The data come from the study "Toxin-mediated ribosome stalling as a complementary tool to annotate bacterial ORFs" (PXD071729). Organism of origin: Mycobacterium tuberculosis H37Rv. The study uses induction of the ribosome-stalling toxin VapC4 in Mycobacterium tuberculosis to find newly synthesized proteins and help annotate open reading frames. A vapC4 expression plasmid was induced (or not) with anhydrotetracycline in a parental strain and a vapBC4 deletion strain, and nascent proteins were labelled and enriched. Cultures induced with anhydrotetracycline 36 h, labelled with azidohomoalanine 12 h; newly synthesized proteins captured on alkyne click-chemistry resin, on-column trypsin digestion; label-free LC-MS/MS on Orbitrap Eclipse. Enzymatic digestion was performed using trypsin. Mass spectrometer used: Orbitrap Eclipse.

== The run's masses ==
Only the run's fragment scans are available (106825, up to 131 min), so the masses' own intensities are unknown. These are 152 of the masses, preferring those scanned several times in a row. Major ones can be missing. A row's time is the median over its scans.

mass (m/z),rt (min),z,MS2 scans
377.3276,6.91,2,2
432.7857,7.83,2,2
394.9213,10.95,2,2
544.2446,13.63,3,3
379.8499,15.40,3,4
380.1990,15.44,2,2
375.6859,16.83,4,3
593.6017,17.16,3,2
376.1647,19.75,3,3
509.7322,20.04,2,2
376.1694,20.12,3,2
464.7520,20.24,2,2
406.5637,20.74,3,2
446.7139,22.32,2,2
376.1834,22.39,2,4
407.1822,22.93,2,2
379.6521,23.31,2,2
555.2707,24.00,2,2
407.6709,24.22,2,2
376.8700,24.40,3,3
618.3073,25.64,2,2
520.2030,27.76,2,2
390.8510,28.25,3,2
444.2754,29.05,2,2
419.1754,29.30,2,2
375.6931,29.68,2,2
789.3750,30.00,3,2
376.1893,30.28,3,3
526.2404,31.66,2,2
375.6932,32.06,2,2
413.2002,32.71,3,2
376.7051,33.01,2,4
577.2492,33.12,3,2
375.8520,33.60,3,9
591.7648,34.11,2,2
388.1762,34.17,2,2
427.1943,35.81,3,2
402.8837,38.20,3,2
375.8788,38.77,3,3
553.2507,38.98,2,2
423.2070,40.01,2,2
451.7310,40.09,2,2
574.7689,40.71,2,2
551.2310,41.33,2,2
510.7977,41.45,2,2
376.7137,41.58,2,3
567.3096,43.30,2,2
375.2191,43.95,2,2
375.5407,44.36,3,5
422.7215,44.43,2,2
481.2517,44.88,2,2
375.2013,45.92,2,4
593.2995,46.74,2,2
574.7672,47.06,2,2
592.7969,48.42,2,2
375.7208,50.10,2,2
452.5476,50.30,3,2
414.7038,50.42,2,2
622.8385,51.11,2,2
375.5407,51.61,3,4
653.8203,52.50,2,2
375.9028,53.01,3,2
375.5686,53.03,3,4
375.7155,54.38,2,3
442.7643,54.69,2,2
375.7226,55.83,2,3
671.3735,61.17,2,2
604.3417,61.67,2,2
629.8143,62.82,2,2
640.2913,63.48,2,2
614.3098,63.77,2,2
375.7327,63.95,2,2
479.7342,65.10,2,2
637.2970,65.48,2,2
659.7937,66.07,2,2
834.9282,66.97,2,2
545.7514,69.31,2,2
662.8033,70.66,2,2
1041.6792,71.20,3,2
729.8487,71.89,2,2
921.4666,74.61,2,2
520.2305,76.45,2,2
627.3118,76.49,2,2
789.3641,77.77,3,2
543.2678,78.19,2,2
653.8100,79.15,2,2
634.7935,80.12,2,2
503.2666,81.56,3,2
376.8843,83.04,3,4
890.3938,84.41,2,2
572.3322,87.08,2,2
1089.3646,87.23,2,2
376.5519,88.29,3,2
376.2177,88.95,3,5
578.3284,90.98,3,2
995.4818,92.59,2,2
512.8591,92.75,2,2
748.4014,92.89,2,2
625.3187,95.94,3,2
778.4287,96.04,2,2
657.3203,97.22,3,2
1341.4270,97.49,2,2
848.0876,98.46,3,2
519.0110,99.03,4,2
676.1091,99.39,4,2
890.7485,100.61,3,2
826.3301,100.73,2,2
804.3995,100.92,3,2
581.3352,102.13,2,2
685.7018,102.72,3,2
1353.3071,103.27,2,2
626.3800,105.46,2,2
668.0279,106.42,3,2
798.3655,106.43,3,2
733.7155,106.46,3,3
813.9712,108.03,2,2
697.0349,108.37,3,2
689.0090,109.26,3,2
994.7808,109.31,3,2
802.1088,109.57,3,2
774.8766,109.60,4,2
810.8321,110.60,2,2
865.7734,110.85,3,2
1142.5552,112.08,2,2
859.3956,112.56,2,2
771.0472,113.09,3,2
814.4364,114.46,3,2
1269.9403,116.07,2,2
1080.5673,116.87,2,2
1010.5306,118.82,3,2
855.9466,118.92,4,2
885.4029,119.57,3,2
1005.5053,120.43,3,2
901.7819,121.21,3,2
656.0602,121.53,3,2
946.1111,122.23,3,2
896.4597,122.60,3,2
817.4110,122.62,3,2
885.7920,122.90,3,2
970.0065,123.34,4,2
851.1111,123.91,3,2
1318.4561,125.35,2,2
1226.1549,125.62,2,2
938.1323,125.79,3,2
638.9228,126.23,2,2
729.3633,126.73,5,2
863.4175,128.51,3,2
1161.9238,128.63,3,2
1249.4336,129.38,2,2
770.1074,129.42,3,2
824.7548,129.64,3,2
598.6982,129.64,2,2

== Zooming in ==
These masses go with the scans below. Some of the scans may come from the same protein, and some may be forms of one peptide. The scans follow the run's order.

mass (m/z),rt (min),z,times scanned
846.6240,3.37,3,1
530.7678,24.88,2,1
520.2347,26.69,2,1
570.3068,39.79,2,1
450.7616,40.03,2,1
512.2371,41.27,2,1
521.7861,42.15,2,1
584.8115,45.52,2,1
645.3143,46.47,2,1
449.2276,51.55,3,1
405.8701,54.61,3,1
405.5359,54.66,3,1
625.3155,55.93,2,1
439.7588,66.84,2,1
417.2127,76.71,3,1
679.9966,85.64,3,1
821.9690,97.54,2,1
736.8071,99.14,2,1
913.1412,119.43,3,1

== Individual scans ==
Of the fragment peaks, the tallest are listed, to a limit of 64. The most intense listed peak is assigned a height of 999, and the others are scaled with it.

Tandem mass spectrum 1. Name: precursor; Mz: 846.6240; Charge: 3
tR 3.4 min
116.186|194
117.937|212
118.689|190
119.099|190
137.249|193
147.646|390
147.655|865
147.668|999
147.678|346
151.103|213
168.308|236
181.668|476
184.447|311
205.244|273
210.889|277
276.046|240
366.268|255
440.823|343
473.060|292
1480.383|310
Marked peaks: no assignments
Proposed peptides: unidentified

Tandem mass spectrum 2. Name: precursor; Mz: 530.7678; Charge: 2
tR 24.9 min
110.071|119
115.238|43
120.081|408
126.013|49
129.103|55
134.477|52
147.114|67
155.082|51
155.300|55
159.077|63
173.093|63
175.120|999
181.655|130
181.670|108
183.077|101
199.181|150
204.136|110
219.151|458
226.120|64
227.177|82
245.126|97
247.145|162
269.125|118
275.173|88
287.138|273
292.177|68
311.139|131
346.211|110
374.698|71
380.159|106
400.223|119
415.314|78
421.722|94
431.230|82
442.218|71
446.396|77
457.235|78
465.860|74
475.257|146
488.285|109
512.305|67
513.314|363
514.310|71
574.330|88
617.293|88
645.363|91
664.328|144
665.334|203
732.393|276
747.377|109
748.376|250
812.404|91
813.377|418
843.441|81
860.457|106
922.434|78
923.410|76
Marked peaks: 147.114 -> y1 +K, 204.136 -> y2 +G, 275.173 -> y3 +A, 346.211 -> y4 +A, 475.257 -> y5 +E, 574.330 -> y6 +V, 645.363 -> y7 +A, 732.393 -> y8 +S, 860.457 -> y9 +Q, 129.103 -> y1-18, 421.722 -> y9-18^2, 183.077 -> b2-18, 311.139 -> b3-18, 173.093 -> a2
Proposed peptides:
- EAQSAVEAAGK (prob. 0.99)

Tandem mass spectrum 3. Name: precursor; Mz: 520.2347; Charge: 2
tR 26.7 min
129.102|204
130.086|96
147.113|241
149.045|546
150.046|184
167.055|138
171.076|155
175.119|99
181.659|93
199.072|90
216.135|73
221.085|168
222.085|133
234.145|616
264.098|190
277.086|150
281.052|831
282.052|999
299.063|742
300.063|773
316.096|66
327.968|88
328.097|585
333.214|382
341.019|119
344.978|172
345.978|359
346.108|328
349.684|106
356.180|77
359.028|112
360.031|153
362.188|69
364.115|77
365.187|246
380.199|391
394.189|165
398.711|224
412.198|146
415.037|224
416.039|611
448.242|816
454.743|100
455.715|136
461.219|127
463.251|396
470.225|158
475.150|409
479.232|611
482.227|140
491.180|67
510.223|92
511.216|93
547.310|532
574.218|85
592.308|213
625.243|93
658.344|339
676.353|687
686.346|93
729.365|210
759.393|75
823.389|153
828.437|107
Marked peaks: 147.113 -> y1 +K, 234.145 -> y2 +S, 333.214 -> y3 +V, 448.242 -> y4 +D, 547.310 -> y5 +V, 676.353 -> y6 +E, 823.389 -> y7 +M[Oxidation], 412.198 -> y7^2, 455.715 -> y8^2 +S, 364.115 -> b3 +ESM[Oxidation], 129.102 -> y1-18, 130.086 -> y1-17, 216.135 -> y2-18, 658.344 -> y6-18, 759.393 -> y7-64, 380.199 -> y7-64^2, 199.072 -> b2-18, 346.108 -> b3-18, 475.150 -> b4-18, 574.218 -> b5-18, 491.180 -> int M[Oxidation]EVD
Proposed peptides:
- ESM[Oxidation]EVDVSK (prob. 0.99)

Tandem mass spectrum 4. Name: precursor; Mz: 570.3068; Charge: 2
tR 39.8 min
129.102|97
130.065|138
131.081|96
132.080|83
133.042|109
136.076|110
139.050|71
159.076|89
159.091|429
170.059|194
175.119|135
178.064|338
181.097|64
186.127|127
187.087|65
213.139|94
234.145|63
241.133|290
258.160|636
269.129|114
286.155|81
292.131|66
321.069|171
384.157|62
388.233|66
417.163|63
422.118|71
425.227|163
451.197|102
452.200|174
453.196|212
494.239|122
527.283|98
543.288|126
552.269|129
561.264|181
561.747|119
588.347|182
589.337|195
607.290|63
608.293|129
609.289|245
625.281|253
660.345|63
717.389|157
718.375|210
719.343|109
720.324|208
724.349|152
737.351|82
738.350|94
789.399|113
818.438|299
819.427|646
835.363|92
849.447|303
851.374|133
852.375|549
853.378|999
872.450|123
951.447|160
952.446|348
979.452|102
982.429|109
Marked peaks: 543.288 -> y5, 872.450 -> y8 +TDL, 129.102 -> y1-18
Proposed peptides:
- APVTDLPANNK (prob. 0.60)
Likely also present: C[Carbamidomethyl]C[Carbamidomethyl]TESLVNR (2+), giving 175.119 -> y1, 321.069 -> b2, 388.233 -> y3, 422.118 -> b3, 588.347 -> y5, 717.389 -> y6, 818.438 -> y7

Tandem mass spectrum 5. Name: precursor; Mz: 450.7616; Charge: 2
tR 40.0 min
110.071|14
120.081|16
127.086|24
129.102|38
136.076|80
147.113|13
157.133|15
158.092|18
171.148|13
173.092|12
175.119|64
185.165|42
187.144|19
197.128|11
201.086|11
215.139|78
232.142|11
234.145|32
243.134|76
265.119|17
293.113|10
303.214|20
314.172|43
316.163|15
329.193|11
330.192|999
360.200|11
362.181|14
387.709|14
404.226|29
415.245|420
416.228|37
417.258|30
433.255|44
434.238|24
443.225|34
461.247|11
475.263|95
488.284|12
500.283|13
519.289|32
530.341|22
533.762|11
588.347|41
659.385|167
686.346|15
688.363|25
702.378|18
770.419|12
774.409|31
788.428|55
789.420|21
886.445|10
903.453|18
Marked peaks: 147.113 -> y1 +K, 488.284 -> y4 +LNN, 688.363 -> y6 +AE, 129.102 -> y1-18, 770.419 -> y7-17, 185.165 -> a2
Proposed peptides:
- LVAELNNK (prob. 0.90)
Likely also present: IEAIAATGR (2+), giving 175.119 -> y1, 232.142 -> y2, 243.134 -> b2, 314.172 -> b3, 404.226 -> y4, 475.263 -> y5, 588.347 -> y6, 659.385 -> y7, 788.428 -> y8

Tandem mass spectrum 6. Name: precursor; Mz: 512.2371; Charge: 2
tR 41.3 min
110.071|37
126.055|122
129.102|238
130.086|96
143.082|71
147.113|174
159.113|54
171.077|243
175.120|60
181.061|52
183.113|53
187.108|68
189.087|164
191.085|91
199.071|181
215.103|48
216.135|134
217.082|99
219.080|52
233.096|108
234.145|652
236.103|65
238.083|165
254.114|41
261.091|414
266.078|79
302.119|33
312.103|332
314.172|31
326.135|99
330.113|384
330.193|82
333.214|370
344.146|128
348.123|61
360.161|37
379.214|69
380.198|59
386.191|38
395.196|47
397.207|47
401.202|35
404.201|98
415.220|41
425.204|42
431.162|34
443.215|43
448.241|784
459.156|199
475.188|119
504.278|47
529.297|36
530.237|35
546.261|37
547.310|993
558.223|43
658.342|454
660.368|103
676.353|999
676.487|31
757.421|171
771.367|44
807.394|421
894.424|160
Relative to scan 3, this peptide measures about 16.00 Da lighter. Shared peaks include scan 3's y1, y2, y3, y4, y5 and y6. Moved by the same mass, divided by the ion's charge: scan 3's b3 to 348.123, y7 to 807.394, y7^2 to 404.201.
Marked peaks: 147.113 -> y1 +K, 234.145 -> y2 +S, 333.214 -> y3 +V, 448.241 -> y4 +D, 547.310 -> y5 +V, 676.353 -> y6 +E, 807.394 -> y7 +M, 404.201 -> y7^2, 894.424 -> y8 +S, 217.082 -> b2 +ES, 348.123 -> b3 +M, 129.102 -> y1-18, 130.086 -> y1-17, 216.135 -> y2-18, 529.297 -> y5-18, 658.342 -> y6-18, 395.196 -> y7-18^2, 199.071 -> b2-18, 330.113 -> b3-18, 459.156 -> b4-18, 558.223 -> b5-18, 189.087 -> a2, 159.113 -> int VS-28, 187.108 -> int VS, 191.085 -> int SM-28, 215.103 -> int VD, 219.080 -> int SM, 233.096 -> int ME-28, 261.091 -> int ME, 314.172 -> int VDV, 326.135 -> int EVD-18, 344.146 -> int EVD, 360.161 -> int MEV, 401.202 -> int VDVS, 443.215 -> int EVDV, 475.188 -> int MEVD
Proposed peptides:
- ESMEVDVSK (prob. 0.99)

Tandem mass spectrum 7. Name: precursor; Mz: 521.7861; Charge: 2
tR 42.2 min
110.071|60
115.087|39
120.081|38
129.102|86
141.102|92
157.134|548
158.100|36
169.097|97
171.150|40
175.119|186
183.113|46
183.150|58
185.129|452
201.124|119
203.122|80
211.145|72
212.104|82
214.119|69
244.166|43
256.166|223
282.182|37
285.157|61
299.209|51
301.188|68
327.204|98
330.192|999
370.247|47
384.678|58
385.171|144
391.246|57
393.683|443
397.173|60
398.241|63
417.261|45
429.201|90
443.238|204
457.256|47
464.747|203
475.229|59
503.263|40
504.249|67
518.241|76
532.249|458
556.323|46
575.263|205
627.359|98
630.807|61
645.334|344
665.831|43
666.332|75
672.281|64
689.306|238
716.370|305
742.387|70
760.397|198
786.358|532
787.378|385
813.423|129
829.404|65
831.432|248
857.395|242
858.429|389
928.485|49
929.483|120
Marked peaks: 175.119 -> y1 +R, 475.229 -> y4 +GNE, 532.249 -> y5 +G, 645.334 -> y6 +L, 716.370 -> y7 +A, 929.483 -> y10 +AAA, 185.129 -> b2 +LA, 256.166 -> b3 +A, 327.204 -> b4 +A, 398.241 -> b5 +A, 157.134 -> a2, 299.209 -> a4, 370.247 -> a5, 214.119 -> int AAA, 285.157 -> int AAAA
Proposed peptides:
- LAAAALGGNER (prob. 0.99)
Likely also present: AIAPNGPMDR (2+), giving 518.241 -> y4, 575.263 -> y5, 689.306 -> y6, 786.358 -> y7, 857.395 -> y8

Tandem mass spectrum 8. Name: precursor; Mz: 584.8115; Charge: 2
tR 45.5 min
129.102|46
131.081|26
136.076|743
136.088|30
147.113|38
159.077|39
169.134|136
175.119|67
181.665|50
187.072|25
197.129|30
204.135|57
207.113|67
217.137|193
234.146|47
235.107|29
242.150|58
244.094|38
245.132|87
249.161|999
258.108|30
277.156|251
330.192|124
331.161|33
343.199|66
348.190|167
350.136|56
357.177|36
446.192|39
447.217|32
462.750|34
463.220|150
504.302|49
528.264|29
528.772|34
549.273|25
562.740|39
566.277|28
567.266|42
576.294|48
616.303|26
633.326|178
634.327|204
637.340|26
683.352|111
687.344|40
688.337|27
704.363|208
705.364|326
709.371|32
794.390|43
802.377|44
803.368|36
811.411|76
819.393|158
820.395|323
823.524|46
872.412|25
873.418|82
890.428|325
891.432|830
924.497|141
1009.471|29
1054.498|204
Marked peaks: 147.113 -> y1 +K, 204.135 -> y2 +G, 447.217 -> y4 +NE, 683.352 -> y6 +VH, 811.411 -> y7 +Q, 924.497 -> y8 +L, 462.750 -> y8^2, 528.264 -> y9^2 +M, 245.132 -> b2 +LM, 129.102 -> y1-18, 566.277 -> y5-18, 794.390 -> y7-17, 705.364 -> b6-17, 217.137 -> a2, 576.294 -> p-17^2
Proposed peptides:
- LMLQVHNEGK (prob. 0.99)
Likely also present: LYADAGLDNSK (2+), giving 234.146 -> y2, 277.156 -> b2, 348.190 -> b3, 463.220 -> b4, 633.326 -> y6, 704.363 -> b7, 819.393 -> b8, 890.428 -> y9

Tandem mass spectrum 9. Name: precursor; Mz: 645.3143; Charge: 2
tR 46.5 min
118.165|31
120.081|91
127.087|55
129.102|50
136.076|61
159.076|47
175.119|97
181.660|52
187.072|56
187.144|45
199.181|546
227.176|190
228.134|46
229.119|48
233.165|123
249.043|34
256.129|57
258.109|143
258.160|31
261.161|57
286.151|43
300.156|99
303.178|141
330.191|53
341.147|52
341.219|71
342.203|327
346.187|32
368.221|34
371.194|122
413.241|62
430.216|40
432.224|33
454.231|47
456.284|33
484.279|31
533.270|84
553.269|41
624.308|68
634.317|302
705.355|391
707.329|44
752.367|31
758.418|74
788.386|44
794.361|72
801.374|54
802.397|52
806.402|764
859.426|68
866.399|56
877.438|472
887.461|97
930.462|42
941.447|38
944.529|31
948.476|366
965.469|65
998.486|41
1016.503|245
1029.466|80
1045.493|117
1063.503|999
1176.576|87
Marked peaks: 553.269 -> y5, 624.308 -> y6 +A, 752.367 -> y7 +Q, 866.399 -> y8 +N, 1029.466 -> y9 +Y, 261.161 -> b2 +IF, 129.102 -> y1-18, 965.469 -> y9-64, 233.165 -> a2, 120.081 -> F immonium, 136.076 -> Y immonium
Proposed peptides:
- IFYNQATM[Oxidation]SAK (prob. 0.90)
Likely also present: LLDAATATTEQR (2+), giving 175.119 -> y1, 227.176 -> b2, 303.178 -> y2, 342.203 -> b3, 413.241 -> b4, 432.224 -> y3, 484.279 -> b5, 533.270 -> y4, 634.317 -> y5, 705.355 -> y6, 806.402 -> y7, 877.438 -> y8, 948.476 -> y9, 1063.503 -> y10

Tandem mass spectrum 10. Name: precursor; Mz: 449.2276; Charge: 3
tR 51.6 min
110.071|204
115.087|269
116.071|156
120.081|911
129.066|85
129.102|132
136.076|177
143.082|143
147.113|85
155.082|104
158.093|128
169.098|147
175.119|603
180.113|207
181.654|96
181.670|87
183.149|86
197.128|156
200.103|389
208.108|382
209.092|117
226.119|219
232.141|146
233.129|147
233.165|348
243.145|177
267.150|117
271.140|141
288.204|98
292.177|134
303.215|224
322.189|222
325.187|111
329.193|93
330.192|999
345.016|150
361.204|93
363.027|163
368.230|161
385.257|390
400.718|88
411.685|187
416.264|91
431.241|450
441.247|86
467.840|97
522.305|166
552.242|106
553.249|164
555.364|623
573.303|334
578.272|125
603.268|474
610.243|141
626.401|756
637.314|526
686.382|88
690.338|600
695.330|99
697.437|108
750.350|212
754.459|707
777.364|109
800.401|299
Marked peaks: 175.119 -> y1 +R, 303.215 -> y2 +K, 578.272 -> y4 +C[Carbamidomethyl]D, 129.066 -> b2 +GA, 158.093 -> y1-17, 637.314 -> b6-18, 110.071 -> H immonium, 120.081 -> F immonium
Proposed peptides:
- GAHFIELC[Carbamidomethyl]DKR (prob. 0.90)
Likely also present: AAGAAGIPIR (2+), giving 143.082 -> b2, 200.103 -> b3, 271.140 -> b4, 288.204 -> y2, 385.257 -> y3, 555.364 -> y5, 626.401 -> y6, 697.437 -> y7, 754.459 -> y8

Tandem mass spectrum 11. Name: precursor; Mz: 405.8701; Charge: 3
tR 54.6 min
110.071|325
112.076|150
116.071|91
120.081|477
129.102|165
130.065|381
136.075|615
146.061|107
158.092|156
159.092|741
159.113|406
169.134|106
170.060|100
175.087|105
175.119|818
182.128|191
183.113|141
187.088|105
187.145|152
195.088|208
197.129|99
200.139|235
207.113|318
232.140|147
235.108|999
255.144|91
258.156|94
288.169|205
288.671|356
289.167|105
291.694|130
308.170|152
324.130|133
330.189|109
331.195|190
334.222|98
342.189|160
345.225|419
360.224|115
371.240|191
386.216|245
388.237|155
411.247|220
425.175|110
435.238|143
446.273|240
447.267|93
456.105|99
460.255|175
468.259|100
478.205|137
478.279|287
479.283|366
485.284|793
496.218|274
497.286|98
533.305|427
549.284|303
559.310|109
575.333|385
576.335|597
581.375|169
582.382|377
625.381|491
Marked peaks: 175.119 -> y1 +R, 232.140 -> y2 +G, 345.225 -> y3 +L, 446.273 -> y4 +T, 533.305 -> y5 +S, 195.088 -> b2 +HG, 324.130 -> b3 +E, 425.175 -> b4 +T, 496.218 -> b5 +A, 158.092 -> y1-17, 478.205 -> b5-18, 110.071 -> H immonium, 159.092 -> W immonium
Proposed peptides:
- HGETAWSTLGR at M+1 (prob. 0.99)

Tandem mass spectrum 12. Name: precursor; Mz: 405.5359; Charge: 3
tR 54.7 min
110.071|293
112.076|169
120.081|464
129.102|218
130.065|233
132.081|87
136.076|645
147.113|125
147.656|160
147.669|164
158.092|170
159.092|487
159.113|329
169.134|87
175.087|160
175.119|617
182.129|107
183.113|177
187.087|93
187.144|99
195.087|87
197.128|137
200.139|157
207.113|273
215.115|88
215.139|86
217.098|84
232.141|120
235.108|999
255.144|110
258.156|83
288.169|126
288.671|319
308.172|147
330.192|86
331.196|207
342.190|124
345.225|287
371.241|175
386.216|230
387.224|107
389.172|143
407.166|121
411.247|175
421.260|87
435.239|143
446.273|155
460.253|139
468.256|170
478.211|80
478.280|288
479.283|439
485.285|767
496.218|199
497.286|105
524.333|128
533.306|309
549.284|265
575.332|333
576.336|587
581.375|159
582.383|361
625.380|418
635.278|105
Marked peaks: 175.119 -> y1 +R, 232.141 -> y2 +G, 345.225 -> y3 +L, 446.273 -> y4 +T, 533.306 -> y5 +S, 195.087 -> b2 +HG, 496.218 -> b5 +ETA, 158.092 -> y1-17, 215.115 -> y2-17, 407.166 -> b4-18, 110.071 -> H immonium, 159.092 -> W immonium
Proposed peptides:
- HGETAWSTLGR (prob. 0.99)

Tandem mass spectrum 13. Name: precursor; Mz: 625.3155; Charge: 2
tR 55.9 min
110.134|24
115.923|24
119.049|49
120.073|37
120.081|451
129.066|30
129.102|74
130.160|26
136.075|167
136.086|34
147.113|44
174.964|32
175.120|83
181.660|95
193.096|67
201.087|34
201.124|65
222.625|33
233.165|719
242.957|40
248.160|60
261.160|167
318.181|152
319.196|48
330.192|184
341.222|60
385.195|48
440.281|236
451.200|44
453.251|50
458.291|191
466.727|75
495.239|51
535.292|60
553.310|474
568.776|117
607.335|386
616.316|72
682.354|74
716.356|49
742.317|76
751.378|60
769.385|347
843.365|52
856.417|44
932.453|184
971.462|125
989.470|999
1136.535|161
Marked peaks: 147.113 -> y1 +K, 248.160 -> y2 +T, 319.196 -> y3 +A, 553.310 -> y5 +PH, 682.354 -> y6 +E, 769.385 -> y7 +S, 385.195 -> y7^2, 932.453 -> y8 +Y, 466.727 -> y8^2, 989.470 -> y9 +G, 495.239 -> y9^2, 1136.535 -> y10 +F, 568.776 -> y10^2, 261.160 -> b2 +LF, 318.181 -> b3 +G, 129.102 -> y1-18, 751.378 -> y7-18, 971.462 -> y9-18, 233.165 -> a2, 616.316 -> p-18^2, 120.081 -> F immonium, 136.075 -> Y immonium
Proposed peptides:
- LFGYSEPHATK (prob. 0.99)

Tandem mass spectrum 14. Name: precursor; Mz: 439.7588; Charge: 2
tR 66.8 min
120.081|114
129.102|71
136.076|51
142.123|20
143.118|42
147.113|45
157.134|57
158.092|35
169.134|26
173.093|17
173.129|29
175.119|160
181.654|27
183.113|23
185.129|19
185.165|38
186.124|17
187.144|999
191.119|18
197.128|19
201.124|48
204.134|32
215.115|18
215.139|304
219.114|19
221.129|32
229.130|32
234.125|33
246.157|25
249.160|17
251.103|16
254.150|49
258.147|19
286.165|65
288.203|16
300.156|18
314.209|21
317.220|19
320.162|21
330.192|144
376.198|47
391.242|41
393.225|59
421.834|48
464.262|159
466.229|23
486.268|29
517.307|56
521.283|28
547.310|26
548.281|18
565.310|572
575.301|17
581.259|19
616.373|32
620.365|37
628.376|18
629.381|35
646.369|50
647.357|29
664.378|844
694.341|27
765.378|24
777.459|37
Marked peaks: 175.119 -> y1 +R, 246.157 -> y2 +A, 393.225 -> y3 +F, 464.262 -> y4 +A, 565.310 -> y5 +T, 664.378 -> y6 +V, 777.459 -> y7 +L, 215.139 -> b2 +TL, 314.209 -> b3 +V, 158.092 -> y1-17, 229.130 -> y2-17, 376.198 -> y3-17, 548.281 -> y5-17, 646.369 -> y6-18, 647.357 -> y6-17, 197.128 -> b2-18, 187.144 -> a2, 173.093 -> int TA, 173.129 -> int VT-28, 183.113 -> int VT-18, 191.119 -> int AF-28, 201.124 -> int VT, 219.114 -> int AF, 320.162 -> int TAF, 120.081 -> F immonium
Proposed peptides:
- TLVTAFAR (prob. 0.99)

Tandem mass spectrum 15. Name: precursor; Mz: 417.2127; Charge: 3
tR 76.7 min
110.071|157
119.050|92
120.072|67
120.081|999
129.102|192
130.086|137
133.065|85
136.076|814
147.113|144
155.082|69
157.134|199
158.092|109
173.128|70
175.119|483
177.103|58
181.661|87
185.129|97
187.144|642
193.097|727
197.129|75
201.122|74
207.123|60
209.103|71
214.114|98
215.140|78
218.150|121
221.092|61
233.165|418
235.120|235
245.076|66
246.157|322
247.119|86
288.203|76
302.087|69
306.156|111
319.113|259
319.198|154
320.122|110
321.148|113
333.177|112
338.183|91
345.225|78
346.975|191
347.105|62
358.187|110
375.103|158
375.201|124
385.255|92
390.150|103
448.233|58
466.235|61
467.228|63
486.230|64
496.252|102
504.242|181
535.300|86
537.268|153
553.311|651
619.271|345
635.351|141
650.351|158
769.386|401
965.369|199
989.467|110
Same neutral mass as scan 13, at another charge, but 21 min later. The peaks in common include scan 13's y1, y3, y5, y7 and y9.
Marked peaks: 147.113 -> y1 +K, 319.198 -> y3 +AT, 553.311 -> y5 +PH, 769.386 -> y7 +SE, 989.467 -> y9 +GY, 129.102 -> y1-18, 130.086 -> y1-17, 535.300 -> y5-18, 486.230 -> y9-18^2, 233.165 -> a2, 306.156 -> int PHA, 110.071 -> H immonium, 120.081 -> F immonium, 136.076 -> Y immonium
Proposed peptides:
- LFGYSEPHATK (prob. 0.98)

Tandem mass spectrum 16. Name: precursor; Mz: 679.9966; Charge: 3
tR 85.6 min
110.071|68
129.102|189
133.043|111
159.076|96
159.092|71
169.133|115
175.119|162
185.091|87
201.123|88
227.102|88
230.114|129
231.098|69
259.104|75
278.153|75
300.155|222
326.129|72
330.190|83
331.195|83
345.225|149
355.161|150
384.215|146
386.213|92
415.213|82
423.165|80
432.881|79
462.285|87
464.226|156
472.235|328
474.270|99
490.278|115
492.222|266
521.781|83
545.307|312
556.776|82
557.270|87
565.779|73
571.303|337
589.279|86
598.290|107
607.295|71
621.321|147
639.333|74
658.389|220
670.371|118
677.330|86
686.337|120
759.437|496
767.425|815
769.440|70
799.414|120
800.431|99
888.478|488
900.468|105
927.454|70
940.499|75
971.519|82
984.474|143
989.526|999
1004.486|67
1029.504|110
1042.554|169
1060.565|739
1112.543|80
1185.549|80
Marked peaks: no assignments
Proposed peptides: not identified
Seems to contain ions of: PEQHPPITETTTGAASNGC[Carbamidomethyl]PVVGHMK (4+), giving 227.102 -> b2, 278.153 -> y2, 355.161 -> b3, 415.213 -> y3, 472.235 -> y4, 492.222 -> b4, 571.303 -> y5, 670.371 -> y6, 767.425 -> y7, 799.414 -> b7, 927.454 -> y8, 984.474 -> y9, 1029.504 -> b9, 1185.549 -> y11

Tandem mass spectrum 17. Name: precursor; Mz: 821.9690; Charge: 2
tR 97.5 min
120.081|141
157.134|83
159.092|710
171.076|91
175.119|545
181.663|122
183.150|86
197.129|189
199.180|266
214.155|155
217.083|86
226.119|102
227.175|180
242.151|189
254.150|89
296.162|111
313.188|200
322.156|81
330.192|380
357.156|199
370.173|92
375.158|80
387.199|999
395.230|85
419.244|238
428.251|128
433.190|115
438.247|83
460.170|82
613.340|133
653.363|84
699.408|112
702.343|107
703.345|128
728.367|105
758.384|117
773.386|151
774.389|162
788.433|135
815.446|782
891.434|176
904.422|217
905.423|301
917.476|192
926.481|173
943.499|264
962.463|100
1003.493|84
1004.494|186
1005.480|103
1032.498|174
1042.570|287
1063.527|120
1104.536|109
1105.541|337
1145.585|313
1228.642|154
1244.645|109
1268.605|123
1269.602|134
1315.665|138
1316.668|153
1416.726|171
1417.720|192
Marked peaks: 428.251 -> y5, 653.363 -> y7 +PQ, 242.151 -> b2 +QL, 313.188 -> b3 +A, 773.386 -> y8-17, 387.199 -> y8-17^2, 296.162 -> b3-17, 395.230 -> b4-17, 214.155 -> a2
Proposed peptides:
- QLAVLGLTGHPQPIAAG (prob. 0.90)
Likely also present: ILTSGEVQPAIDMLR (2+), giving 175.119 -> y1, 227.175 -> b2, 419.244 -> y3, 815.446 -> y7, 943.499 -> y8, 1042.570 -> y9, 1228.642 -> y11, 1315.665 -> y12

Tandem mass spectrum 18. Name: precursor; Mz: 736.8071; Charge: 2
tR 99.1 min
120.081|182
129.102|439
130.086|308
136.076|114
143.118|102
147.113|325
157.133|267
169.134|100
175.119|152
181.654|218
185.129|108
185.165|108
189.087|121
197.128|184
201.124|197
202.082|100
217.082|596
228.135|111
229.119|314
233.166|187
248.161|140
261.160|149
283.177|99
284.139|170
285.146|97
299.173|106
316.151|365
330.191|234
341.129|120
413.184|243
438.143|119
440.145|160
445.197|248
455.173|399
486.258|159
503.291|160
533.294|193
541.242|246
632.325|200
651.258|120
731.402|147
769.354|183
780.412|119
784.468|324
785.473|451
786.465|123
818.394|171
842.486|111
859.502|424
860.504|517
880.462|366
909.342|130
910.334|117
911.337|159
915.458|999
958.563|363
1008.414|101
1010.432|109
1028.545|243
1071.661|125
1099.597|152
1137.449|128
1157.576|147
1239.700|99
Marked peaks: no assignments
Proposed peptides: none found
Seems to contain ions of: TDVELPWEQLDK (2+), giving 147.113 -> y1, 217.082 -> b2, 316.151 -> b3, 632.325 -> y5, 915.458 -> y7, 1028.545 -> y8, 1157.576 -> y9

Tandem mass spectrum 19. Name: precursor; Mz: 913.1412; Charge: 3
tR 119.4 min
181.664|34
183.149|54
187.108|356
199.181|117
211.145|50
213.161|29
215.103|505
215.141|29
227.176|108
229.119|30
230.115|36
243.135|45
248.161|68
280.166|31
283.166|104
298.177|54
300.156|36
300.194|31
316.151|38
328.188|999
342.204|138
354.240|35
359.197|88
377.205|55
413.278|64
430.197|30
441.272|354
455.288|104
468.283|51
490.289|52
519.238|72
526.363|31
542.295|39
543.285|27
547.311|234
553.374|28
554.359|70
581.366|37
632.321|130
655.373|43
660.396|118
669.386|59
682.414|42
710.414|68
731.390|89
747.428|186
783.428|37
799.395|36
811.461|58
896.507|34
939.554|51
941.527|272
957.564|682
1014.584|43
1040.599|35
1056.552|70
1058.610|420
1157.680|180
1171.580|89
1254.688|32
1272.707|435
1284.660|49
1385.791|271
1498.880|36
Marked peaks: 519.238 -> y4, 632.321 -> y5 +I, 731.390 -> y6 +V, 941.527 -> y8 +PI, 1056.552 -> y9 +D, 1171.580 -> y10 +D, 1284.660 -> y11 +L, 230.115 -> b2 +TQ, 430.197 -> b4 +AE, 543.285 -> b5 +L, 799.395 -> b8 +AGQ
Proposed peptides:
- TQAELAGQLLGELELDDPIVIC[Carbamidomethyl]SPR (prob. 0.90)
Likely also present: DVLLLDVTPLSLGIETK (2+), giving 215.103 -> b2, 248.161 -> y2, 328.188 -> b3, 377.205 -> y3, 441.272 -> b4, 490.289 -> y4, 547.311 -> y5, 554.359 -> b5, 660.396 -> y6, 669.386 -> b6, 747.428 -> y7, 957.564 -> y9, 1058.610 -> y10, 1157.680 -> y11, 1272.707 -> y12, 1385.791 -> y13, 1498.880 -> y14

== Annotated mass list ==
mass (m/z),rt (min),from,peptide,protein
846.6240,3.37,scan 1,not assigned,-
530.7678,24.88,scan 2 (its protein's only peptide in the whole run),EAQSAVEAAGK,Rv2624c (rests on one peptide)
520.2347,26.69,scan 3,ESM[Oxidation]EVDVSK,clpS
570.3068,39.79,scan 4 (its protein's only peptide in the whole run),APVTDLPANNK (uncertain),"dctA, if the peptide is right (rests on one peptide)"
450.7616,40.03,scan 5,LVAELNNK,accD1
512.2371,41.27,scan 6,ESMEVDVSK,clpS
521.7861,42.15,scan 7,LAAAALGGNER,accD1
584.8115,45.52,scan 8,LMLQVHNEGK,clpS
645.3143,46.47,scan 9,IFYNQATM[Oxidation]SAK,accD1
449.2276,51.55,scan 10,GAHFIELC[Carbamidomethyl]DKR,accD1
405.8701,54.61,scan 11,HGETAWSTLGR at M+1,gpm2
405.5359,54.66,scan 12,HGETAWSTLGR,gpm2
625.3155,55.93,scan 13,LFGYSEPHATK,clpS
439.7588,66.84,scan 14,TLVTAFAR,accD1
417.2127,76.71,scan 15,LFGYSEPHATK,clpS
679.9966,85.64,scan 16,not assigned,-
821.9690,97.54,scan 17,QLAVLGLTGHPQPIAAG,gpm2
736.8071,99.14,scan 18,not assigned,-
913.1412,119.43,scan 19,TQAELAGQLLGELELDDPIVIC[Carbamidomethyl]SPR,gpm2

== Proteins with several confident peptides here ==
- Scans 3, 6, 8, 13 and 15: 3 peptides of ATP-dependent Clp protease adapter protein ClpS (clpS, P9WPC1). These scans cover residues 50-70 and 79-87 of its 101 residues.
- Scans 5, 7, 9, 10 and 14: 5 peptides of Biotin-dependent 3-methylcrotonyl-coenzyme A carboxylase beta1 subunit (accD1, I6YDK7). These scans cover residues 19-37, 160-170, 320-327 and 350-360 of its 529 residues.
- Scans 11, 12, 17 and 19: 3 peptides of Acid phosphatase (gpm2, Q6MWZ7). These scans cover residues 13-23, 38-62 and 187-203 of its 203 residues.